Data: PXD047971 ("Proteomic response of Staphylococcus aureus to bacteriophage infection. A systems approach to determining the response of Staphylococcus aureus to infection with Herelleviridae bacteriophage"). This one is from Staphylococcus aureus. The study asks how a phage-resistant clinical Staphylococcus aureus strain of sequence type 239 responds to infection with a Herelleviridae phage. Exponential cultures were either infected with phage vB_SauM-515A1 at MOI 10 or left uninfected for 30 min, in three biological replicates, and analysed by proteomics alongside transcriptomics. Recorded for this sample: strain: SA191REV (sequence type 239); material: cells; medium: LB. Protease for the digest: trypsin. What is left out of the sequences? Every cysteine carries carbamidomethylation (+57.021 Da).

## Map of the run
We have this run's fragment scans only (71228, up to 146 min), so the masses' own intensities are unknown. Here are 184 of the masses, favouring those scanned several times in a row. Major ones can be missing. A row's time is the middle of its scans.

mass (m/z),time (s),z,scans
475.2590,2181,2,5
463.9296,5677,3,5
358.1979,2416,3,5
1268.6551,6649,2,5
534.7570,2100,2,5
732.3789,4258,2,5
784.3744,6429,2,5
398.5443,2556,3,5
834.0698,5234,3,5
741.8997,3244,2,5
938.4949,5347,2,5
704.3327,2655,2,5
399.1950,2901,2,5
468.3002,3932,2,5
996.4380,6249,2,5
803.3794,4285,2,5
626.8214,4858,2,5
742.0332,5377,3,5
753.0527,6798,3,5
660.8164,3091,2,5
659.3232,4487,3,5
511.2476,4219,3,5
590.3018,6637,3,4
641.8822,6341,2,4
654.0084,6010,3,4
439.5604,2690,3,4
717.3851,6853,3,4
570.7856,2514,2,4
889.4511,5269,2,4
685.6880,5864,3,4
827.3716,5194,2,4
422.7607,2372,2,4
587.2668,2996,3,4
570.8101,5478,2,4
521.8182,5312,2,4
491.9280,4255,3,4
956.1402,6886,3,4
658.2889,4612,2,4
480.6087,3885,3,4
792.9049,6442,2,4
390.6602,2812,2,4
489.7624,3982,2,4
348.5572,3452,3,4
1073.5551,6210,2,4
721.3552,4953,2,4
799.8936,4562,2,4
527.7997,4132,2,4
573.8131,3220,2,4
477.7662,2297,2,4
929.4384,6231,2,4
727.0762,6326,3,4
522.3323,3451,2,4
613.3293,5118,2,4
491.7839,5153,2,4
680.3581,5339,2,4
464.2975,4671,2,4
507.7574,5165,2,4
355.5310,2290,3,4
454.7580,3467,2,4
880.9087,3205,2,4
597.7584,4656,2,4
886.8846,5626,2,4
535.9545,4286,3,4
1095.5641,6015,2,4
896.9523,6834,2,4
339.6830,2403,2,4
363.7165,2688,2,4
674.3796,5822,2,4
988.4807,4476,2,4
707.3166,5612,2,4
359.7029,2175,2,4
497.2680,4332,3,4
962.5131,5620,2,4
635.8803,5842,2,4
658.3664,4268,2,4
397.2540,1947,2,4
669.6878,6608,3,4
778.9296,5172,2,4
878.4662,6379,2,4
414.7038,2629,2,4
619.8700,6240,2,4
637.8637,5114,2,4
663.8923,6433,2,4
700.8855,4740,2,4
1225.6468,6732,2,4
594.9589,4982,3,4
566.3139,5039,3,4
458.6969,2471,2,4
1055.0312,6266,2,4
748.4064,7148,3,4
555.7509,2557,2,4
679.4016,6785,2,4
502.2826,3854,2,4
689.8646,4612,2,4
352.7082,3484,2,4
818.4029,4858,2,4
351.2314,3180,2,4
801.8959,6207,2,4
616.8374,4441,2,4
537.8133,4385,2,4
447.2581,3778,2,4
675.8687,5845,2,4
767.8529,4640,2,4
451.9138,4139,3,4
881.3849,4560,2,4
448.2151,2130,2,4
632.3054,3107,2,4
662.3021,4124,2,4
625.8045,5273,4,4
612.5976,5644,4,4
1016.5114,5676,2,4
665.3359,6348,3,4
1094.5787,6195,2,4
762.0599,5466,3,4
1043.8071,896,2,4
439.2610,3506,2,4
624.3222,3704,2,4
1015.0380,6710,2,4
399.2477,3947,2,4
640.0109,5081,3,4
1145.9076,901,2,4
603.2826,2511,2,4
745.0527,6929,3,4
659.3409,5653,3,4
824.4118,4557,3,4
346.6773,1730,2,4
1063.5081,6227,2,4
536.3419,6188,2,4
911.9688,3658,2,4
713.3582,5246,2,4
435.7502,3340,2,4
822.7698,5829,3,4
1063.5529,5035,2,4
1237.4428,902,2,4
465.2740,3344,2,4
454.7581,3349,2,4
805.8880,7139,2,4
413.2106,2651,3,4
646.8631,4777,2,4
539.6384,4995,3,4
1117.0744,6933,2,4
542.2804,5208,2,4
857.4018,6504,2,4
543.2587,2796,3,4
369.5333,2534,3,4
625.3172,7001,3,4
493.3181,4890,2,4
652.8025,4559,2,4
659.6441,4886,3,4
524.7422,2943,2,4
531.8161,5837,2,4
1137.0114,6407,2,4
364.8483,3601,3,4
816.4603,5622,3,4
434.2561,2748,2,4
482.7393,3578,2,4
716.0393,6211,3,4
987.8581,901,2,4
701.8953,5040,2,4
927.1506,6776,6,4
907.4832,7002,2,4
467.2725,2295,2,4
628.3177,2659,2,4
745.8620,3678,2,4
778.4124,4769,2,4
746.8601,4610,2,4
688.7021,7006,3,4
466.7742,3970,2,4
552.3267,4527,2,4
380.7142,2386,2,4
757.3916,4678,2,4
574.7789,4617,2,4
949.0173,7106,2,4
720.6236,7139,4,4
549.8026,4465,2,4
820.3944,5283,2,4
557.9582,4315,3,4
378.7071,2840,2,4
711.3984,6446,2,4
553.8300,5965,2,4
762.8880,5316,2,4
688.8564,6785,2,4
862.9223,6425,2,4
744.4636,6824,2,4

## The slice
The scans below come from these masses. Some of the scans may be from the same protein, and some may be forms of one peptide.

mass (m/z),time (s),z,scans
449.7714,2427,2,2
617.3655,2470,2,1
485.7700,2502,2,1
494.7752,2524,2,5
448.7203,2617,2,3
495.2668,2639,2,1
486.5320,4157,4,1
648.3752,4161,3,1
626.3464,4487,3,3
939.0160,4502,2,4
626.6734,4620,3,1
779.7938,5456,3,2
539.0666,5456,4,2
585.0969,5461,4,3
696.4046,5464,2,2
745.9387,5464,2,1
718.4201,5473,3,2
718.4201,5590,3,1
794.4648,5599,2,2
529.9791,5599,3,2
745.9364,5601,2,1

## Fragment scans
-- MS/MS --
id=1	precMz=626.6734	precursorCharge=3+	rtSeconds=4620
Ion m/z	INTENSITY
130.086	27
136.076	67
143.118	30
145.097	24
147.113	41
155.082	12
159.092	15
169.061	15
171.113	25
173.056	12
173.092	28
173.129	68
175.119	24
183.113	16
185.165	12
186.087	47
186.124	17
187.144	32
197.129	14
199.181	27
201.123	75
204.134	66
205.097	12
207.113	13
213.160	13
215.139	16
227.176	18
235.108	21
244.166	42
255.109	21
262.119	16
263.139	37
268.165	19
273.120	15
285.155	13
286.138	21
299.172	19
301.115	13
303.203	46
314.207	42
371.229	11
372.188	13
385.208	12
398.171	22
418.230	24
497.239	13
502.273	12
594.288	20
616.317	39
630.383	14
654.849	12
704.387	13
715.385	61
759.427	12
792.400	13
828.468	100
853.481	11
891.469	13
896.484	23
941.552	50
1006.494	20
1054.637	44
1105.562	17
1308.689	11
Putative peptide: ATIGQVGNLQHELVN[Deamidated]VGK
ID confidence: 99%
Not ruled out: none found
Peaks accounted for:
- 130.086: y1-NH3
- 145.097: a2
- 147.113: y1
- 155.082: b2-H2O
- 173.092: b2
- 186.124: y2-H2O
- 204.134: y2
- 268.165: b3-H2O
- 285.155: internal-GQV
- 299.172: internal-IGQ
- 303.203: y3
- 418.230: y4
- 630.383: y6
- 654.849: y12++
- 704.387: y13++
- 759.427: y7
- 896.484: y8
- 1308.689: y12

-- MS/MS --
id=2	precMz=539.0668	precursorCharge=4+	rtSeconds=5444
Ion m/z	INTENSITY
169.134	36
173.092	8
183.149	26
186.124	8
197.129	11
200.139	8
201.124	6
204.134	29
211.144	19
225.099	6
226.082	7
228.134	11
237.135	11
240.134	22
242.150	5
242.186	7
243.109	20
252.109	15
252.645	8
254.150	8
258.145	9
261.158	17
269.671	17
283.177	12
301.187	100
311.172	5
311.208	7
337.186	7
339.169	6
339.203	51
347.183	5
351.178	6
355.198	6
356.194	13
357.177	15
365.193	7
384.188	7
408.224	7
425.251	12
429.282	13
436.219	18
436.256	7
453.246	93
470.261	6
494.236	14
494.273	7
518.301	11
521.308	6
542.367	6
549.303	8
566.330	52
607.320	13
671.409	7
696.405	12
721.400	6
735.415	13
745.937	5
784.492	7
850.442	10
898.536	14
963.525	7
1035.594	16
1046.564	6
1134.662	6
Putative peptide: PLQNIPVGTVVHNIELKPGK
ID confidence: 99%
Not ruled out: none found
Peaks accounted for:
- 169.134: internal-PV-CO
- 183.149: a2
- 186.124: y2-H2O
- 197.129: internal-PV
- 200.139: internal-NI-CO
- 201.124: internal-TV
- 204.134: y2
- 211.144: b2
- 228.134: internal-NI
- 237.135: internal-VH
- 240.134: internal-VGT-H2O
- 242.150: internal-LQ
- 242.186: internal-LK
- 243.109: internal-QN
- 252.109: internal-HN
- 254.150: internal-PVG
- 258.145: internal-VGT
- 283.177: y3-H2O
- 301.187: y3
- 311.208: a3
- 339.169: internal-NIE-H2O
- 339.203: b3
- 351.178: internal-VHN
- 355.198: internal-PVGT
- 356.194: internal-LQN
- 357.177: internal-NIE
- 365.193: internal-HNI
- 425.251: a4
- 429.282: y4
- 436.219: b4-NH3
- 453.246: b4
- 470.261: internal-NIEL
- 494.236: internal-HNIE
- 518.301: y9++
- 542.367: y5
- 549.303: b5-NH3
- 566.330: b5
- 671.409: y6
- 696.405: y13++
- 745.937: y14++
- 784.492: y7
- 898.536: y8
- 1035.594: y9
- 1134.662: y10

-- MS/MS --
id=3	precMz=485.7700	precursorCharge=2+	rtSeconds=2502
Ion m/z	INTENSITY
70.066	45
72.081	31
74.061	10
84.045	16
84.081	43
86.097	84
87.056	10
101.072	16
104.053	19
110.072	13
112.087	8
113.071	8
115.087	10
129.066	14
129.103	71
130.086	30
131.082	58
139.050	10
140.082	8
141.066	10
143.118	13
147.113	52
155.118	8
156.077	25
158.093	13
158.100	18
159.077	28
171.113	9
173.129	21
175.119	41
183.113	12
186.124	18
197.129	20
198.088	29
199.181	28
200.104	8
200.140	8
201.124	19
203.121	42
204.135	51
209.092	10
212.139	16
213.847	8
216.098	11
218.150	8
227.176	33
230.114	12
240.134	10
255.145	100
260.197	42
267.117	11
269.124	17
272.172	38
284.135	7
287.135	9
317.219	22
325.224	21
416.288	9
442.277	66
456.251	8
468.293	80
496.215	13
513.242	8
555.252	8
Putative peptide: no peptide assigned

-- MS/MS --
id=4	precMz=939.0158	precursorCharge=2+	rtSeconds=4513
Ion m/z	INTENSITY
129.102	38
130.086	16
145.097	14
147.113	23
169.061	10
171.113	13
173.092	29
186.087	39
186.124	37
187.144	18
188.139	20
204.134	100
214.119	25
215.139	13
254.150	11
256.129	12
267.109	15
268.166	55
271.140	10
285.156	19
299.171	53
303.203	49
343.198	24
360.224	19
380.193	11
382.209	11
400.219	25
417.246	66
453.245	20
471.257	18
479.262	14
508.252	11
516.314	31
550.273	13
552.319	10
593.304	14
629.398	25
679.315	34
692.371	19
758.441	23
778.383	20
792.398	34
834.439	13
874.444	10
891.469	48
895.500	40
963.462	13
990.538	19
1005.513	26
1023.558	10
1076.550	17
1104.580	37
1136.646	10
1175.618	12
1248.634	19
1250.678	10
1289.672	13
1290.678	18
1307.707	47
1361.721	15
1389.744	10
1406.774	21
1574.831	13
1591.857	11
Against scan 1, the neutral mass is about 0.98 Da lighter. The peaks in common include scan 1's b2, y1, y2 and y3. Shifted by that mass: that scan's y4 to 417.246, y6 to 629.398, y7 to 758.441, y8 to 895.500, y12 to 1307.707.
Putative peptide: ATIGQVGNLQHELVNVGK
ID confidence: 99%
Not ruled out: none found
Peaks accounted for:
- 129.102: y1-H2O
- 130.086: y1-NH3
- 145.097: a2
- 147.113: y1
- 171.113: internal-IG
- 173.092: b2
- 186.087: internal-GQ
- 186.124: y2-H2O
- 187.144: internal-TI-CO
- 204.134: y2
- 214.119: internal-VN
- 215.139: internal-TI
- 267.109: internal-HE
- 268.166: b3-H2O
- 271.140: internal-VGN
- 285.156: internal-GQV
- 299.171: internal-IGQ
- 303.203: y3
- 343.198: b4
- 380.193: internal-HEL
- 400.219: y4-NH3
- 417.246: y4
- 453.245: b5-H2O
- 471.257: b5
- 479.262: internal-HELV
- 508.252: internal-LQHE
- 516.314: y5
- 552.319: b6-H2O
- 629.398: y6
- 758.441: y7
- 895.500: y8
- 1023.558: y9
- 1136.646: y10
- 1248.634: b12
- 1250.678: y11
- 1290.678: y12-NH3
- 1307.707: y12
- 1361.721: b13
- 1389.744: y13-NH3
- 1406.774: y13
- 1574.831: b15
- 1591.857: y15

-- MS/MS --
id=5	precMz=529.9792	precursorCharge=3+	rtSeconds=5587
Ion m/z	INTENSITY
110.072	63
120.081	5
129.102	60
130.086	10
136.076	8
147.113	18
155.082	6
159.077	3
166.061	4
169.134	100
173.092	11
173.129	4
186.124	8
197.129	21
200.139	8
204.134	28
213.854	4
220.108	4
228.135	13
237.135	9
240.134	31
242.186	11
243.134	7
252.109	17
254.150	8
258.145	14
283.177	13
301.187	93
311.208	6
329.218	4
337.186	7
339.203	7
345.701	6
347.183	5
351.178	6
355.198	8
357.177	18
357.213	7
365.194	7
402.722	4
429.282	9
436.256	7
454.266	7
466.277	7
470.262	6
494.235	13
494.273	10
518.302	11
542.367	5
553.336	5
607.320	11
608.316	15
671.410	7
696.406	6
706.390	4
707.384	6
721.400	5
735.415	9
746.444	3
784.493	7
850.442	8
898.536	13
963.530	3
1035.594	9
Against scan 2, the neutral mass is about 565.32 Da lighter. The peaks in common include that scan's y4, y5, y6, y7, y8, y9, y9++ and y13++.
Putative peptide: PVGTVVHNIELKPGK
ID confidence: 99%
Not ruled out: none found
Peaks accounted for:
- 110.072: imm. H
- 129.102: y1-H2O
- 130.086: y1-NH3
- 147.113: y1
- 155.082: internal-PG
- 159.077: internal-GT
- 169.134: a2
- 186.124: y2-H2O
- 197.129: b2
- 200.139: internal-NI-CO
- 204.134: y2
- 228.135: internal-NI
- 237.135: internal-VH
- 240.134: internal-VGT-H2O
- 242.186: internal-LK
- 243.134: internal-IE
- 252.109: internal-HN
- 254.150: b3
- 258.145: internal-VGT
- 283.177: y3-H2O
- 301.187: y3
- 337.186: b4-H2O
- 345.701: b7++
- 351.178: internal-VHN
- 355.198: b4
- 357.177: internal-NIE
- 357.213: internal-VGTV
- 365.194: internal-HNI
- 402.722: b8++
- 429.282: y4
- 436.256: b5-H2O
- 454.266: b5
- 470.262: internal-NIEL
- 494.235: internal-HNIE
- 518.302: y9++
- 542.367: y5
- 553.336: b6
- 671.410: y6
- 696.406: y13++
- 784.493: y7
- 898.536: y8
- 1035.594: y9

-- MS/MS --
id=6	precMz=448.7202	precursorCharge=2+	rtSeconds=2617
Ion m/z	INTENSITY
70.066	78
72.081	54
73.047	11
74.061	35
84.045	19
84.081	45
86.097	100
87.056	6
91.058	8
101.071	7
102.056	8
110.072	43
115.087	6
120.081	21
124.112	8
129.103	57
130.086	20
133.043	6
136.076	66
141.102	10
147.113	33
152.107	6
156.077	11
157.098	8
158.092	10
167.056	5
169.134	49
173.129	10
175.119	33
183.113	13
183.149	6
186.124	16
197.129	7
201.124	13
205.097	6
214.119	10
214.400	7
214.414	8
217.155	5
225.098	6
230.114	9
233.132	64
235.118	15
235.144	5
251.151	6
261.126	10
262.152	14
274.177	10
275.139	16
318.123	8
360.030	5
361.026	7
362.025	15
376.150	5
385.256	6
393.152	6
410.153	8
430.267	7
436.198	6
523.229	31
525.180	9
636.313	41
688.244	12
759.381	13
Putative peptide: M[Oxidation]ILSTCR
ID confidence: 98%
Not ruled out: none found
Peaks accounted for:
- 74.061: imm. T
- 86.097: imm. L/I
- 133.043: imm. C(cam)
- 158.092: y1-NH3
- 175.119: y1
- 197.129: b2-CH4SO
- 233.132: a2
- 261.126: b2
- 318.123: y2-NH3
- 436.198: y3
- 523.229: y4
- 636.313: y5

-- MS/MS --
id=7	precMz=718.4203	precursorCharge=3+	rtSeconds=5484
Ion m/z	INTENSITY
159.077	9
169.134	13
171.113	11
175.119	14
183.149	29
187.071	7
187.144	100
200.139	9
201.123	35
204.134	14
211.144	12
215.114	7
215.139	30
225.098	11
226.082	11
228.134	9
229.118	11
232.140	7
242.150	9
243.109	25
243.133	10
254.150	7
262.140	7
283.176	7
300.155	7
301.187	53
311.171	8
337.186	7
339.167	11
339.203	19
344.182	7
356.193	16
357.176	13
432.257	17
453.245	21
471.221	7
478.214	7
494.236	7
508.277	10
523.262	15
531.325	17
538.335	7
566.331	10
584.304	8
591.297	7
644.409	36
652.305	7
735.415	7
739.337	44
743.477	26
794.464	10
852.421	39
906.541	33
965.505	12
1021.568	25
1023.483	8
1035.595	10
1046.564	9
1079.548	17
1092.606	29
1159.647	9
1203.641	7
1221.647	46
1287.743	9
Same neutral mass as scan 2, in a different charge state. Shared peaks include that scan's b2, b3, b4, b5, y2, y3 and y9.
Putative peptide: PLQNIPVGTVVHNIELKPGK
ID confidence: 90%
Not ruled out: none found
Peaks accounted for:
- 183.149: a2
- 204.134: y2
- 211.144: b2
- 283.176: y3-H2O
- 301.187: y3
- 339.203: b3
- 453.245: b4
- 538.335: a5
- 566.331: b5
- 794.464: y15++
- 1035.595: y9

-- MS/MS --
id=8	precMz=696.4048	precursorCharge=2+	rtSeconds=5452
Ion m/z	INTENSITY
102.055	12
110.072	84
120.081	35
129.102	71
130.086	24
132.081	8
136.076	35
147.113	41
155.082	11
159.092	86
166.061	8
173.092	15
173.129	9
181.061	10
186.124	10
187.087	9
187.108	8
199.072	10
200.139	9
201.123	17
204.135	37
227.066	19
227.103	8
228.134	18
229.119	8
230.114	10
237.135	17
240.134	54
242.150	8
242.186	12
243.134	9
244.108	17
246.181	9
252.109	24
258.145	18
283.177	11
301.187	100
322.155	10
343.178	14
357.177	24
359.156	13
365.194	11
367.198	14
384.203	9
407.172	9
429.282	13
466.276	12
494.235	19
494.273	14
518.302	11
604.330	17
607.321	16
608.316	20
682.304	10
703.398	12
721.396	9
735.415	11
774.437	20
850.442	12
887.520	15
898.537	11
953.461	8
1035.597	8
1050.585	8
Compared with scan 5, this peptide measures about 196.12 Da lighter. Recurring here: that scan's y1, y2, y3, y4, y8, y9 and y9++. Moved by the same mass: that scan's b5 to 258.145 (b3 here).
Putative peptide: GTVVHNIELKPGK
ID confidence: 99%
Not ruled out: none found
Peaks accounted for:
- 102.055: imm. E
- 110.072: imm. H
- 129.102: y1-H2O
- 130.086: y1-NH3
- 147.113: y1
- 186.124: y2-H2O
- 187.108: y2-NH3
- 204.135: y2
- 240.134: b3-H2O
- 258.145: b3
- 283.177: y3-H2O
- 301.187: y3
- 357.177: internal-NIE
- 365.194: internal-HNI
- 429.282: y4
- 466.276: a5
- 494.235: internal-HNIE
- 494.273: b5
- 518.302: y9++
- 608.316: b6
- 721.396: b7
- 850.442: b8
- 898.537: y8
- 1035.597: y9

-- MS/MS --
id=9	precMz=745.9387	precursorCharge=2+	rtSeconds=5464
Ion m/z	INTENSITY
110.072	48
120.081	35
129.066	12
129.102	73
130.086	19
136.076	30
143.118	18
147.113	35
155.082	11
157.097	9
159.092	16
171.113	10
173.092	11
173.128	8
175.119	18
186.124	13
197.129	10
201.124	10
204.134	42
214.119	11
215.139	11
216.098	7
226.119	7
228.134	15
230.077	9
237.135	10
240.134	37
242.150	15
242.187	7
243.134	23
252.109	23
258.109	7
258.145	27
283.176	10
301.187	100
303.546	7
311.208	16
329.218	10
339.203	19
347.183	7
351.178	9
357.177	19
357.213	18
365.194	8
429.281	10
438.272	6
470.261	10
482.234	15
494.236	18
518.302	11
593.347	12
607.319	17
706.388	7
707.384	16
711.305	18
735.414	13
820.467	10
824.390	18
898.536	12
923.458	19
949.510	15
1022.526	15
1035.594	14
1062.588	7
Relative to scan 5, the neutral mass is about 97.05 Da lighter. Recurring here: that scan's y1, y2, y3, y4, y8, y9 and y9++. Moved by the same mass: that scan's b3 to 157.097 (b2 here), b4 to 258.145 (b3 here), b5 to 357.213 (b4 here).
Putative peptide: VGTVVHNIELKPGK
ID confidence: 99%
Not ruled out: none found
Peaks accounted for:
- 110.072: imm. H
- 129.102: a2
- 130.086: y1-NH3
- 147.113: y1
- 155.082: internal-PG
- 157.097: b2
- 173.128: internal-TV-CO
- 186.124: y2-H2O
- 201.124: internal-TV
- 204.134: y2
- 215.139: internal-IE-CO
- 228.134: internal-NI
- 237.135: internal-VH
- 240.134: b3-H2O
- 242.187: internal-LK
- 243.134: internal-IE
- 252.109: internal-HN
- 258.145: b3
- 283.176: y3-H2O
- 301.187: y3
- 329.218: a4
- 339.203: b4-H2O
- 351.178: internal-VHN
- 357.177: internal-NIE
- 357.213: b4
- 365.194: internal-HNI
- 429.281: y4
- 438.272: b5-H2O
- 470.261: internal-NIEL
- 494.236: internal-HNIE
- 518.302: y9++
- 707.384: b7
- 820.467: b8
- 898.536: y8
- 949.510: b9
- 1035.594: y9
- 1062.588: b10

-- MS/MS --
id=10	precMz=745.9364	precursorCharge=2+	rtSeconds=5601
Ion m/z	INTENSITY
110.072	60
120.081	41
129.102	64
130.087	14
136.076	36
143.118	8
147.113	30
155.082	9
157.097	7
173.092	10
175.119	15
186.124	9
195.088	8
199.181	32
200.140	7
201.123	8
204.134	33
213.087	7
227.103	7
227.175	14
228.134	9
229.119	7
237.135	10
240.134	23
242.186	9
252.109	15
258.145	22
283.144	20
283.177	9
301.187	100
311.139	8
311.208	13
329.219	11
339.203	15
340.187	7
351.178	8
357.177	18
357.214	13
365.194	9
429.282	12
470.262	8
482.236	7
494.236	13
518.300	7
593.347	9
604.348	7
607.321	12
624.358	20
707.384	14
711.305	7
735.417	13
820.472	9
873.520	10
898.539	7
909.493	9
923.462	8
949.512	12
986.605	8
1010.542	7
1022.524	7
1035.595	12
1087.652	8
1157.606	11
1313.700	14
Same precursor as scan 9, but 2 min later. Recurring here: that scan's b9, y1, y2, y3, y4, y8, y9 and y9++.
Putative peptide: VGTVVHNIELKPGK
ID confidence: 99%
Not ruled out: none found
Peaks accounted for:
- 110.072: imm. H
- 129.102: a2
- 130.087: y1-NH3
- 147.113: y1
- 155.082: internal-PG
- 157.097: b2
- 186.124: y2-H2O
- 200.140: internal-NI-CO
- 201.123: internal-TV
- 204.134: y2
- 228.134: internal-NI
- 237.135: internal-VH
- 240.134: b3-H2O
- 242.186: internal-LK
- 252.109: internal-HN
- 258.145: b3
- 283.177: y3-H2O
- 301.187: y3
- 329.219: a4
- 339.203: b4-H2O
- 351.178: internal-VHN
- 357.177: internal-NIE
- 357.214: b4
- 365.194: internal-HNI
- 429.282: y4
- 470.262: internal-NIEL
- 494.236: internal-HNIE
- 518.300: y9++
- 593.347: b6
- 707.384: b7
- 820.472: b8
- 898.539: y8
- 949.512: b9
- 1035.595: y9

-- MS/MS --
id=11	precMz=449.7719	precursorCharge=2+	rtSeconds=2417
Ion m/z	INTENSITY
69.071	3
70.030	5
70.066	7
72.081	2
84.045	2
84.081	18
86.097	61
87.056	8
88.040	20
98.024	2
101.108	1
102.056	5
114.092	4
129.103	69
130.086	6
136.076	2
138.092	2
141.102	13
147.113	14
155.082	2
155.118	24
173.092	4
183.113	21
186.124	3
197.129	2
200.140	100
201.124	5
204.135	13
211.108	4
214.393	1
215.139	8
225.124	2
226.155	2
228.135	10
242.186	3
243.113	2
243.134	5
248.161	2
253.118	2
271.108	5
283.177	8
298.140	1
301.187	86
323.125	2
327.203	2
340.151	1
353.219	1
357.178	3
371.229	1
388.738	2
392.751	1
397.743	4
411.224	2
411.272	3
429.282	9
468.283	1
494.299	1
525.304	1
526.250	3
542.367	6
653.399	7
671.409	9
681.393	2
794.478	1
Compared with scan 8, the neutral mass is about 493.27 Da lighter. Shared peaks include scan 8's y1, y2, y3 and y4. Moved by the same mass: that scan's b7 to 228.135 (b2 here), b8 to 357.178 (b3 here).
Putative peptide: NIELKPGK
ID confidence: 99%
Not ruled out: none found
Peaks accounted for:
- 70.066: imm. P
- 84.045: imm. E-H2O
- 84.081: imm. K-NH3
- 86.097: imm. L/I
- 87.056: a1
- 101.108: imm. K
- 102.056: imm. E
- 129.103: y1-H2O
- 130.086: y1-NH3
- 147.113: y1
- 155.082: internal-PG
- 186.124: y2-H2O
- 200.140: a2
- 204.135: y2
- 211.108: b2-NH3
- 215.139: internal-IE-CO
- 225.124: internal-IE-H2O
- 226.155: internal-KP
- 228.135: b2
- 242.186: internal-LK
- 243.134: internal-IE
- 283.177: y3-H2O
- 301.187: y3
- 327.203: y6-H2O++
- 340.151: b3-NH3
- 353.219: internal-ELK-H2O
- 357.178: b3
- 371.229: internal-ELK
- 392.751: y7++
- 411.272: y4-H2O
- 429.282: y4
- 468.283: internal-ELKP
- 542.367: y5
- 653.399: y6-H2O
- 671.409: y6

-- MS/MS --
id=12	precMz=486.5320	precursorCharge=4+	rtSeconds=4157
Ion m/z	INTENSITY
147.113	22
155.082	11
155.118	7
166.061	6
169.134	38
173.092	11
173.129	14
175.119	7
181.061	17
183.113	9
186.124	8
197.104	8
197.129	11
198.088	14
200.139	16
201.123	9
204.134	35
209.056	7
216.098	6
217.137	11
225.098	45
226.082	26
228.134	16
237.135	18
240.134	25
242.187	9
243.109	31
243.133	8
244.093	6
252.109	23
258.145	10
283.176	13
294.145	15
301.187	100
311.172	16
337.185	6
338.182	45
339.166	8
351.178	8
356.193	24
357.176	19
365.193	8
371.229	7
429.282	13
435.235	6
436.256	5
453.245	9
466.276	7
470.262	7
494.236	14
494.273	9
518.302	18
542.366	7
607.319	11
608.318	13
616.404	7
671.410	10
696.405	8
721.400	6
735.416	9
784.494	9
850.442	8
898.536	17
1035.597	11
Relative to scan 2, this peptide measures about 210.14 Da lighter. Shared peaks include that scan's y4, y5, y6, y7, y8, y9, y9++ and y13++. Moved by the same mass: scan 2's b4 to 243.109 (b2 here), b5 to 356.193 (b3 here).
Putative peptide: QNIPVGTVVHNIELKPGK
ID confidence: 99%
Not ruled out: none found
Peaks accounted for:
- 147.113: y1
- 155.082: internal-PG
- 169.134: internal-PV-CO
- 173.129: internal-TV-CO
- 183.113: internal-TV-H2O
- 186.124: y2-H2O
- 197.129: internal-PV
- 200.139: internal-NI-CO
- 201.123: internal-TV
- 204.134: y2
- 225.098: b2-H2O
- 226.082: b2-NH3
- 228.134: internal-NI
- 237.135: internal-VH
- 240.134: internal-VGT-H2O
- 242.187: internal-LK
- 243.109: b2
- 243.133: internal-IE
- 252.109: internal-HN
- 258.145: internal-VGT
- 283.176: y3-H2O
- 301.187: y3
- 338.182: b3-H2O
- 339.166: b3-NH3
- 351.178: internal-VHN
- 356.193: b3
- 357.176: internal-NIE
- 365.193: internal-HNI
- 371.229: internal-ELK
- 429.282: y4
- 435.235: b4-H2O
- 453.245: b4
- 470.262: internal-NIEL
- 494.236: internal-HNIE
- 518.302: y9++
- 542.366: y5
- 671.410: y6
- 696.405: y13++
- 784.494: y7
- 898.536: y8
- 1035.597: y9

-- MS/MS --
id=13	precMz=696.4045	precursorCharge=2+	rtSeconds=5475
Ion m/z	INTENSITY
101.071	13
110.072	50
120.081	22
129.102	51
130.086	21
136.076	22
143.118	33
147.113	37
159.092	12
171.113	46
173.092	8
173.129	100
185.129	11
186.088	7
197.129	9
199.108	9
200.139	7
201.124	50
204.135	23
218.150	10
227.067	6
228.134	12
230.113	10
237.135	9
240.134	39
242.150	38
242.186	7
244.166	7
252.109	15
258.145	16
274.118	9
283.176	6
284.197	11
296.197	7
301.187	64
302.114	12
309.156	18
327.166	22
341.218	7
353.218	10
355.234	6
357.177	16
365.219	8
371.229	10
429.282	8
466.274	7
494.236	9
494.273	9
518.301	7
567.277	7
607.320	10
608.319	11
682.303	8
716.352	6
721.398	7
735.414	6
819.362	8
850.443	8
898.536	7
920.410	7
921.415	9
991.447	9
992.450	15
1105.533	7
Same precursor as scan 8 and at about the same time. Recurring here: scan 8's b7, b8, y1, y2, y3, y4, y8 and y9++.
Putative peptide: GTVVHNIELKPGK
ID confidence: 99%
Not ruled out: none found
Peaks accounted for:
- 110.072: imm. H
- 129.102: y1-H2O
- 130.086: y1-NH3
- 147.113: y1
- 204.135: y2
- 240.134: b3-H2O
- 258.145: b3
- 283.176: y3-H2O
- 301.187: y3
- 353.218: internal-ELK-H2O
- 357.177: internal-NIE
- 371.229: internal-ELK
- 429.282: y4
- 466.274: a5
- 494.236: internal-HNIE
- 494.273: b5
- 518.301: y9++
- 608.319: b6
- 721.398: b7
- 850.443: b8
- 898.536: y8

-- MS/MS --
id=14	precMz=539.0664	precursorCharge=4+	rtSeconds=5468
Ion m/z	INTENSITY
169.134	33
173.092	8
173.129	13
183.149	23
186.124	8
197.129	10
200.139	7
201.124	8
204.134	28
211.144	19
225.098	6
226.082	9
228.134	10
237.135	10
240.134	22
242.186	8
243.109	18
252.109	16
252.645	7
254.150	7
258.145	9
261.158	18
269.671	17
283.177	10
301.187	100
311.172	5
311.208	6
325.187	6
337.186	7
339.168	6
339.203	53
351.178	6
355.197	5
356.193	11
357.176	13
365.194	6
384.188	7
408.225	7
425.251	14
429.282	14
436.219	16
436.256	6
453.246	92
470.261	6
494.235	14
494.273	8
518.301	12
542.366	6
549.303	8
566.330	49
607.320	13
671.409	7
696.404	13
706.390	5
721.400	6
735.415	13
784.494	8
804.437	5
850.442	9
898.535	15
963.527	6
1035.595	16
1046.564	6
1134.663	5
The same precursor as scan 2 and at about the same time. The peaks in common include scan 2's y5, y6, y7, y8, y9, y9++, y10 and y13++.
Putative peptide: PLQNIPVGTVVHNIELKPGK
ID confidence: 99%
Not ruled out: none found
Peaks accounted for:
- 169.134: internal-PV-CO
- 173.129: internal-TV-CO
- 183.149: a2
- 186.124: y2-H2O
- 197.129: internal-PV
- 200.139: internal-NI-CO
- 201.124: internal-TV
- 204.134: y2
- 211.144: b2
- 228.134: internal-NI
- 237.135: internal-VH
- 240.134: internal-VGT-H2O
- 242.186: internal-LK
- 243.109: internal-QN
- 252.109: internal-HN
- 254.150: internal-PVG
- 258.145: internal-VGT
- 283.177: y3-H2O
- 301.187: y3
- 311.208: a3
- 325.187: internal-NIP
- 339.168: internal-NIE-H2O
- 339.203: b3
- 351.178: internal-VHN
- 355.197: internal-PVGT
- 356.193: internal-LQN
- 357.176: internal-NIE
- 365.194: internal-HNI
- 425.251: a4
- 429.282: y4
- 436.219: b4-NH3
- 453.246: b4
- 470.261: internal-NIEL
- 494.235: internal-HNIE
- 518.301: y9++
- 542.366: y5
- 549.303: b5-NH3
- 566.330: b5
- 671.409: y6
- 696.404: y13++
- 784.494: y7
- 898.535: y8
- 1035.595: y9
- 1134.663: y10

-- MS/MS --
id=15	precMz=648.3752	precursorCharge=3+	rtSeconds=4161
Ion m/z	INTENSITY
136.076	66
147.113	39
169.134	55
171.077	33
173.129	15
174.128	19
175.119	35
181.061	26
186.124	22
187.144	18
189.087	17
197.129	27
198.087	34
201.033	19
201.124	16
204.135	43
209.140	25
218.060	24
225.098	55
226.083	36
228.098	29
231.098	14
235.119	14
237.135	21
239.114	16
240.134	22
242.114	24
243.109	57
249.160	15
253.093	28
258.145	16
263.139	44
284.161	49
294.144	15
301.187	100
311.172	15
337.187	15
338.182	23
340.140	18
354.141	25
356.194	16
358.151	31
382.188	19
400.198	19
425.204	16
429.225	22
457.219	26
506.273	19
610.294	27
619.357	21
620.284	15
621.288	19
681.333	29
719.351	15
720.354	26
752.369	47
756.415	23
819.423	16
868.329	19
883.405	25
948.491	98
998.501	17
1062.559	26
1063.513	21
Putative peptide: QNIPVGTVVHNIELKPGK
ID confidence: 45%
Not ruled out: none found
Peaks accounted for:
- 147.113: y1
- 186.124: y2-H2O
- 204.135: y2
- 225.098: b2-H2O
- 226.083: b2-NH3
- 240.134: internal-VGT-H2O
- 243.109: b2
- 258.145: internal-VGT
- 284.161: y3-NH3
- 301.187: y3
- 338.182: b3-H2O
- 356.194: b3

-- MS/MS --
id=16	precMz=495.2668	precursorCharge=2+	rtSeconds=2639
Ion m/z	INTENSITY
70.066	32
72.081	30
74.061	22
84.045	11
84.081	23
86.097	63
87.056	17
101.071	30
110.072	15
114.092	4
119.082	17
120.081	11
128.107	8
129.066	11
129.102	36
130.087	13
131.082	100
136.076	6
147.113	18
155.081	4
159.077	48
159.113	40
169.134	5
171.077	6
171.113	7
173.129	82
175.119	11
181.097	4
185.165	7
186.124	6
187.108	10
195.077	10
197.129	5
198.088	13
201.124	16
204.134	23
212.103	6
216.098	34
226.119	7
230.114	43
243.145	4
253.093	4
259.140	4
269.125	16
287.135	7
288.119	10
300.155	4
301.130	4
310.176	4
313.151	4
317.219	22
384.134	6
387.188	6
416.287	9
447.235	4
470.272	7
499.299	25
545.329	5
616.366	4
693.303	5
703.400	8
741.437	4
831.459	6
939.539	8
Putative peptide: SAGASAQ[Deamidated]VLGK
ID confidence: 99%
Not ruled out: none found
Peaks accounted for:
- 72.081: imm. V
- 84.081: imm. K-NH3
- 86.097: imm. L/I
- 101.071: internal-AG-CO
- 129.066: internal-AG
- 129.102: y1-H2O
- 130.087: y1-NH3
- 131.082: a2
- 147.113: y1
- 159.077: b2
- 171.113: internal-LG
- 186.124: y2-H2O
- 187.108: y2-NH3
- 198.088: b3-H2O
- 204.134: y2
- 212.103: internal-ASA-H2O
- 216.098: b3
- 230.114: internal-ASA
- 259.140: a4
- 269.125: b4-H2O
- 287.135: b4
- 288.119: internal-SAQ[Deamidated]
- 300.155: internal-AQ[Deamidated]V
- 317.219: y3
- 387.188: internal-SAQ[Deamidated]V
- 416.287: y4
- 545.329: y5
- 616.366: y6
- 703.400: y7
- 831.459: y9

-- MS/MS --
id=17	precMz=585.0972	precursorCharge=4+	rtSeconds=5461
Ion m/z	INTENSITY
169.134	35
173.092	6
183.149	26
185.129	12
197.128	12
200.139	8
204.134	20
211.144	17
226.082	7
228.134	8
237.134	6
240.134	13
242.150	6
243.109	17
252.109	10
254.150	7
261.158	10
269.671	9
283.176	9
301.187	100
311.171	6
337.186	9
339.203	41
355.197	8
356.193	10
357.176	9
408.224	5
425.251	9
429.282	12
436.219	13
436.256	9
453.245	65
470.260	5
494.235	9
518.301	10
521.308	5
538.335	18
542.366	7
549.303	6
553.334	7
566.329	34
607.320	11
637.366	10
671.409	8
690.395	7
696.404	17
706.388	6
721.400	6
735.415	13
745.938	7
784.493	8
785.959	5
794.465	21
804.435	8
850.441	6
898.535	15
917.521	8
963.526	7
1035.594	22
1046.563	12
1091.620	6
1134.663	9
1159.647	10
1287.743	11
Compared with scan 7, this peptide measures about 184.12 Da heavier. Shared peaks include that scan's y2, y3, y9 and y15++. Moved by the same mass: that scan's b4 to 637.366 (b6 here).
Putative peptide: ALPLQNIPVGTVVHNIELKPGK
ID confidence: 99%
Not ruled out: none found
Peaks accounted for:
- 185.129: b2
- 204.134: y2
- 254.150: internal-PVG
- 283.176: y3-H2O
- 301.187: y3
- 339.203: internal-PLQ
- 355.197: internal-PVGT
- 356.193: internal-LQN
- 357.176: internal-NIE
- 429.282: y4
- 453.245: internal-PLQN
- 470.260: internal-NIEL
- 494.235: internal-HNIE
- 518.301: y9++
- 542.366: y5
- 553.334: internal-PVGTVV
- 566.329: internal-PLQNI
- 637.366: b6
- 671.409: y6
- 696.404: y13++
- 745.938: y14++
- 784.493: y7
- 785.959: y15-NH3++
- 794.465: y15++
- 898.535: y8
- 1035.594: y9
- 1134.663: y10

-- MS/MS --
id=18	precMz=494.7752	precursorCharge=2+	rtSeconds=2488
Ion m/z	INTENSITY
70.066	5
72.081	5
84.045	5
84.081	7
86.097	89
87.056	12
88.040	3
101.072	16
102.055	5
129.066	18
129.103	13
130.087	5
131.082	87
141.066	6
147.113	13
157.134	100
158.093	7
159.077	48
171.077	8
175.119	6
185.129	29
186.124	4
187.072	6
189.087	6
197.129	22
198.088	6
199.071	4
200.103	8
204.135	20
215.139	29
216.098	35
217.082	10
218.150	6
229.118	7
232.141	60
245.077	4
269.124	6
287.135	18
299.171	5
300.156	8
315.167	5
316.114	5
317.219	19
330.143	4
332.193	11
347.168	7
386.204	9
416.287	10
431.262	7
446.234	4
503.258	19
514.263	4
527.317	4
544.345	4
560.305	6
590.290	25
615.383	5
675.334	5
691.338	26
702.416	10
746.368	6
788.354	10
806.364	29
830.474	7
Against scan 16, this peptide measures about 0.98 Da lighter. The peaks in common include that scan's b2, b3, b4, y1, y2, y3 and y4. Shifted by that mass: that scan's y5 to 544.345, y6 to 615.383, y7 to 702.416, y9 to 830.474.
Putative peptide: SAGASAQVLGK
ID confidence: 99%
Not ruled out: none found
Peaks accounted for:
- 72.081: imm. V
- 84.045: imm. Q-NH3
- 84.081: imm. K-NH3
- 86.097: imm. L/I
- 101.072: imm. Q
- 129.066: internal-AG
- 129.103: y1-H2O
- 130.087: y1-NH3
- 131.082: a2
- 141.066: b2-H2O
- 147.113: y1
- 159.077: b2
- 186.124: y2-H2O
- 198.088: b3-H2O
- 200.103: internal-AQ
- 204.135: y2
- 216.098: b3
- 269.124: b4-H2O
- 287.135: b4
- 299.171: internal-AQV
- 317.219: y3
- 386.204: internal-SAQV
- 416.287: y4
- 527.317: y5-NH3
- 544.345: y5
- 615.383: y6
- 702.416: y7
- 830.474: y9
Further peaks fit a co-eluting peptide: EIADEVNAK, 2+, precursor 494.75. Ions: y2 218.150, y3 332.193, y4 431.262, y5 560.305, y6 675.334, y7 746.368

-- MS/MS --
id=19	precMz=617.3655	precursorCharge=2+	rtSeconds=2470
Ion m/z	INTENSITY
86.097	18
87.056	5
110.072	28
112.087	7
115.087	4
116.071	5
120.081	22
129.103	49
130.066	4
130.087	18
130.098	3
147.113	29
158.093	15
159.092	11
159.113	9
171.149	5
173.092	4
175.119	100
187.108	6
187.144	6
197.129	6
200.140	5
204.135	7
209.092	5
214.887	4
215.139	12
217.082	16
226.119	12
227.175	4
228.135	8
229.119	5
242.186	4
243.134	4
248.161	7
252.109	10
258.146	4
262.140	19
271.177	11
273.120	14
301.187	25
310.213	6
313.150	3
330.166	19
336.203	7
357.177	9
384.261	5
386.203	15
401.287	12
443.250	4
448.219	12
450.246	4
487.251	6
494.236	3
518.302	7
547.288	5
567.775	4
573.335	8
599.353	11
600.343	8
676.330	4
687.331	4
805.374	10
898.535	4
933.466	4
Relative to scan 13, this peptide measures about 158.08 Da lighter. Shared peaks include that scan's y1, y2, y3, y8 and y9++. Moved by the same mass: that scan's b5 to 336.203 (b3 here), b6 to 450.246 (b4 here).
Putative peptide: VVHNIELKPGK
ID confidence: 90%
Not ruled out: none found
Peaks accounted for:
- 86.097: imm. L/I
- 87.056: imm. N
- 110.072: imm. H
- 129.103: y1-H2O
- 130.087: y1-NH3
- 147.113: y1
- 171.149: a2
- 187.108: y2-NH3
- 204.135: y2
- 301.187: y3
- 336.203: b3
- 357.177: internal-NIE
- 450.246: b4
- 494.236: internal-HNIE
- 518.302: y9++
- 898.535: y8

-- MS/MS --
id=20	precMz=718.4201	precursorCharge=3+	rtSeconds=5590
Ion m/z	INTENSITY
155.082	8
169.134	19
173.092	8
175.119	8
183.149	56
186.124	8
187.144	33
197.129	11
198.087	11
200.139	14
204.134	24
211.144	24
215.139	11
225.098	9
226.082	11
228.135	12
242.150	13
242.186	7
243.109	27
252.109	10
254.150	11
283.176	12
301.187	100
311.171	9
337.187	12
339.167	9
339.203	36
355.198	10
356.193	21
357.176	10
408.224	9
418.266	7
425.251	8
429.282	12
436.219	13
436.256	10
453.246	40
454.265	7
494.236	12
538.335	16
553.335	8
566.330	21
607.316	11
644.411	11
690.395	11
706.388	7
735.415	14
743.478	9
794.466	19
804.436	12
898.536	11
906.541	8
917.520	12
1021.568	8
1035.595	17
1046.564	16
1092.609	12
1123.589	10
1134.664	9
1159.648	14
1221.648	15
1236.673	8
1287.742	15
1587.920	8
The same neutral mass as scan 2, at another charge, but 2 min later. The peaks in common include scan 2's b4, b5, y2, y3, y4, y8, y9 and y10.
Putative peptide: PLQNIPVGTVVHNIELKPGK
ID confidence: 99%
Not ruled out: none found
Peaks accounted for:
- 155.082: internal-PG
- 169.134: internal-PV-CO
- 183.149: a2
- 186.124: y2-H2O
- 197.129: internal-PV
- 200.139: internal-NI-CO
- 204.134: y2
- 211.144: b2
- 228.135: internal-NI
- 242.150: internal-LQ
- 242.186: internal-LK
- 243.109: internal-QN
- 252.109: internal-HN
- 254.150: internal-PVG
- 283.176: y3-H2O
- 301.187: y3
- 339.167: internal-NIE-H2O
- 339.203: b3
- 355.198: internal-PVGT
- 356.193: internal-LQN
- 357.176: internal-NIE
- 425.251: a4
- 429.282: y4
- 436.219: b4-NH3
- 453.246: b4
- 454.265: internal-PVGTV
- 494.236: internal-HNIE
- 538.335: a5
- 553.335: internal-PVGTVV
- 566.330: b5
- 794.466: y15++
- 898.536: y8
- 1035.595: y9
- 1134.664: y10
- 1587.920: y15

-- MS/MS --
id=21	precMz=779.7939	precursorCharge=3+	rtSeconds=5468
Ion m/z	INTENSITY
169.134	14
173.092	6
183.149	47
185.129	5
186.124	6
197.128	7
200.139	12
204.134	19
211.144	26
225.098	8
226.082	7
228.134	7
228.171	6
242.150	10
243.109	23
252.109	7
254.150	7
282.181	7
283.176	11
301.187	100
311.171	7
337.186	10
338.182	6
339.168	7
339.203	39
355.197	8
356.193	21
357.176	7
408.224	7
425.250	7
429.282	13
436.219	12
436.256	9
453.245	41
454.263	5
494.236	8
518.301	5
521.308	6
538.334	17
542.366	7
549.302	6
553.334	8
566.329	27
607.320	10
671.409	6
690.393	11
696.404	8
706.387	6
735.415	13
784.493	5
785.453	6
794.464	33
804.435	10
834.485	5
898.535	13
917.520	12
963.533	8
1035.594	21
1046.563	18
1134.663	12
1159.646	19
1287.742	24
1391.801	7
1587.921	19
Same neutral mass as scan 17, in a different charge state and at about the same time. Recurring here: scan 17's y6, y7, y8, y9, y9++, y10, y13++ and y15++.
Putative peptide: ALPLQNIPVGTVVHNIELKPGK
ID confidence: 99%
Not ruled out: none found
Peaks accounted for:
- 185.129: b2
- 186.124: y2-H2O
- 204.134: y2
- 254.150: internal-PVG
- 282.181: b3
- 283.176: y3-H2O
- 301.187: y3
- 339.168: internal-NIE-H2O
- 339.203: internal-PLQ
- 355.197: internal-PVGT
- 356.193: internal-LQN
- 357.176: internal-NIE
- 429.282: y4
- 453.245: internal-PLQN
- 454.263: internal-PVGTV
- 494.236: internal-HNIE
- 518.301: y9++
- 542.366: y5
- 553.334: internal-PVGTVV
- 566.329: internal-PLQNI
- 671.409: y6
- 696.404: y13++
- 784.493: y7
- 785.453: y15-H2O++
- 794.464: y15++
- 898.535: y8
- 1035.594: y9
- 1134.663: y10
- 1391.801: y13
- 1587.921: y15

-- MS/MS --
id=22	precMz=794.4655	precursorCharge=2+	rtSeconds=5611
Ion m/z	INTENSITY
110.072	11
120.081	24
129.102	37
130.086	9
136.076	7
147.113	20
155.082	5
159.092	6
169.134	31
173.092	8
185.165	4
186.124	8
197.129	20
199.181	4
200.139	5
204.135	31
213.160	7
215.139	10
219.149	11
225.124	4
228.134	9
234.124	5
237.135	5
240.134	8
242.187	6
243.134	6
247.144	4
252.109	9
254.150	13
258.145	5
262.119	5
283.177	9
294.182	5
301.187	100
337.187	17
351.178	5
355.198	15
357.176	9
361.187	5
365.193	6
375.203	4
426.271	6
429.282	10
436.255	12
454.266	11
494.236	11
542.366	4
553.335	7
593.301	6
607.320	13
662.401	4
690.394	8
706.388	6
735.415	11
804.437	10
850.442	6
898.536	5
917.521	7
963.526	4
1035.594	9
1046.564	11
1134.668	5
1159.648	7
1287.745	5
Same neutral mass as scan 5, in a different charge state and at about the same time. Shared peaks include scan 5's b6, y1, y2, y3, y4, y5, y8 and y9.
Putative peptide: PVGTVVHNIELKPGK
ID confidence: 99%
Not ruled out: none found
Peaks accounted for:
- 110.072: imm. H
- 129.102: y1-H2O
- 130.086: y1-NH3
- 147.113: y1
- 155.082: internal-PG
- 169.134: a2
- 186.124: y2-H2O
- 197.129: b2
- 200.139: internal-NI-CO
- 204.135: y2
- 215.139: internal-IE-CO
- 225.124: internal-IE-H2O
- 228.134: internal-NI
- 237.135: internal-VH
- 240.134: internal-VGT-H2O
- 242.187: internal-LK
- 243.134: internal-IE
- 252.109: internal-HN
- 254.150: b3
- 258.145: internal-VGT
- 283.177: y3-H2O
- 301.187: y3
- 337.187: b4-H2O
- 351.178: internal-VHN
- 355.198: b4
- 357.176: internal-NIE
- 365.193: internal-HNI
- 426.271: a5
- 429.282: y4
- 436.255: b5-H2O
- 454.266: b5
- 494.236: internal-HNIE
- 542.366: y5
- 553.335: b6
- 662.401: a7
- 690.394: b7
- 804.437: b8
- 898.536: y8
- 917.521: b9
- 1035.594: y9
- 1046.564: b10
- 1134.668: y10
- 1159.648: b11
- 1287.745: b12

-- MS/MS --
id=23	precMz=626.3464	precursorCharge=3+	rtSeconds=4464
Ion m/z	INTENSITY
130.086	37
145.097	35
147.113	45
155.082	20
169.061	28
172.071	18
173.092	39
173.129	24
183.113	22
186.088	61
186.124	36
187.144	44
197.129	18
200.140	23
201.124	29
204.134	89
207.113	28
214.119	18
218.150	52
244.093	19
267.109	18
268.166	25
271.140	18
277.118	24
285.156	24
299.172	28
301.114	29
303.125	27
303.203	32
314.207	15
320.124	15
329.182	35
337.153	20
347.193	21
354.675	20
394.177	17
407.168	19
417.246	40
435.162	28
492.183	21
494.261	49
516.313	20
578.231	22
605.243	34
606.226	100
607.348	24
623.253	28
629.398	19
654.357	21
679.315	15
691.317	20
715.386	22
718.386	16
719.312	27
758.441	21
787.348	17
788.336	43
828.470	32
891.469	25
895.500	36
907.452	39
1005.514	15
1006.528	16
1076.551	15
The same neutral mass as scan 4, in a different charge state. Recurring here: that scan's y1, y2, y3, y4, y5, y6, y7 and y8.
Putative peptide: ATIGQVGNLQHELVNVGK
ID confidence: 99%
Not ruled out: none found
Peaks accounted for:
- 130.086: y1-NH3
- 145.097: a2
- 147.113: y1
- 155.082: b2-H2O
- 173.092: b2
- 186.124: y2-H2O
- 204.134: y2
- 268.166: b3-H2O
- 271.140: internal-VGN
- 285.156: internal-GQV
- 299.172: internal-IGQ
- 303.203: y3
- 417.246: y4
- 516.313: y5
- 629.398: y6
- 654.357: y12++
- 758.441: y7
- 895.500: y8
- 1006.528: y9-NH3
Further peaks fit a co-eluting peptide: QGEHGNISFGDQLFEAK, 3+, precursor 626.30. Ions: b2 186.088, y2 218.150, y3 347.193, y4 494.261, y5 607.348, b6 623.253, y8 907.452

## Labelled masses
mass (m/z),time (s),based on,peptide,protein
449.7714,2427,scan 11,NIELKPGK,rplB
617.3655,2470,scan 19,VVHNIELKPGK,rplB
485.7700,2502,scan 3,no label,-
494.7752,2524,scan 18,SAGASAQVLGK,rplB
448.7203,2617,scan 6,M[Oxidation]ILSTCR,rplB
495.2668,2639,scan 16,SAGASAQ[Deamidated]VLGK,rplB
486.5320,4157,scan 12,QNIPVGTVVHNIELKPGK,rplB
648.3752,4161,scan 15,QNIPVGTVVHNIELKPGK (only a guess),"rplB, if the peptide is right"
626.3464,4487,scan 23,ATIGQVGNLQHELVNVGK,rplB
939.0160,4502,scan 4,ATIGQVGNLQHELVNVGK,rplB
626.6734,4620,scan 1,ATIGQVGNLQHELVN[Deamidated]VGK,rplB
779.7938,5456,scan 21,ALPLQNIPVGTVVHNIELKPGK,rplB
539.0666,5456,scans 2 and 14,PLQNIPVGTVVHNIELKPGK,rplB
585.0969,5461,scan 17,ALPLQNIPVGTVVHNIELKPGK,rplB
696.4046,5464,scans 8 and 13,GTVVHNIELKPGK,rplB
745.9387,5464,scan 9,VGTVVHNIELKPGK,rplB
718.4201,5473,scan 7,PLQNIPVGTVVHNIELKPGK,rplB
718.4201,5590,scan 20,PLQNIPVGTVVHNIELKPGK,rplB
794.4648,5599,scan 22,PVGTVVHNIELKPGK,rplB
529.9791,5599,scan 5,PVGTVVHNIELKPGK,rplB
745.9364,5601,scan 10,VGTVVHNIELKPGK,rplB

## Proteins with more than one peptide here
- Scans 1, 2, 4, 5, 6, 7, 8, 9, 10, 11, 12, 13, 14, 16, 17, 18, 19, 20, 21, 22 and 23: 11 peptides of Large ribosomal subunit protein uL2 (rplB, P60431). These scans cover residues 129-150, 157-167 and 183-207 of its 277 residues. Scan 15 may belong here too.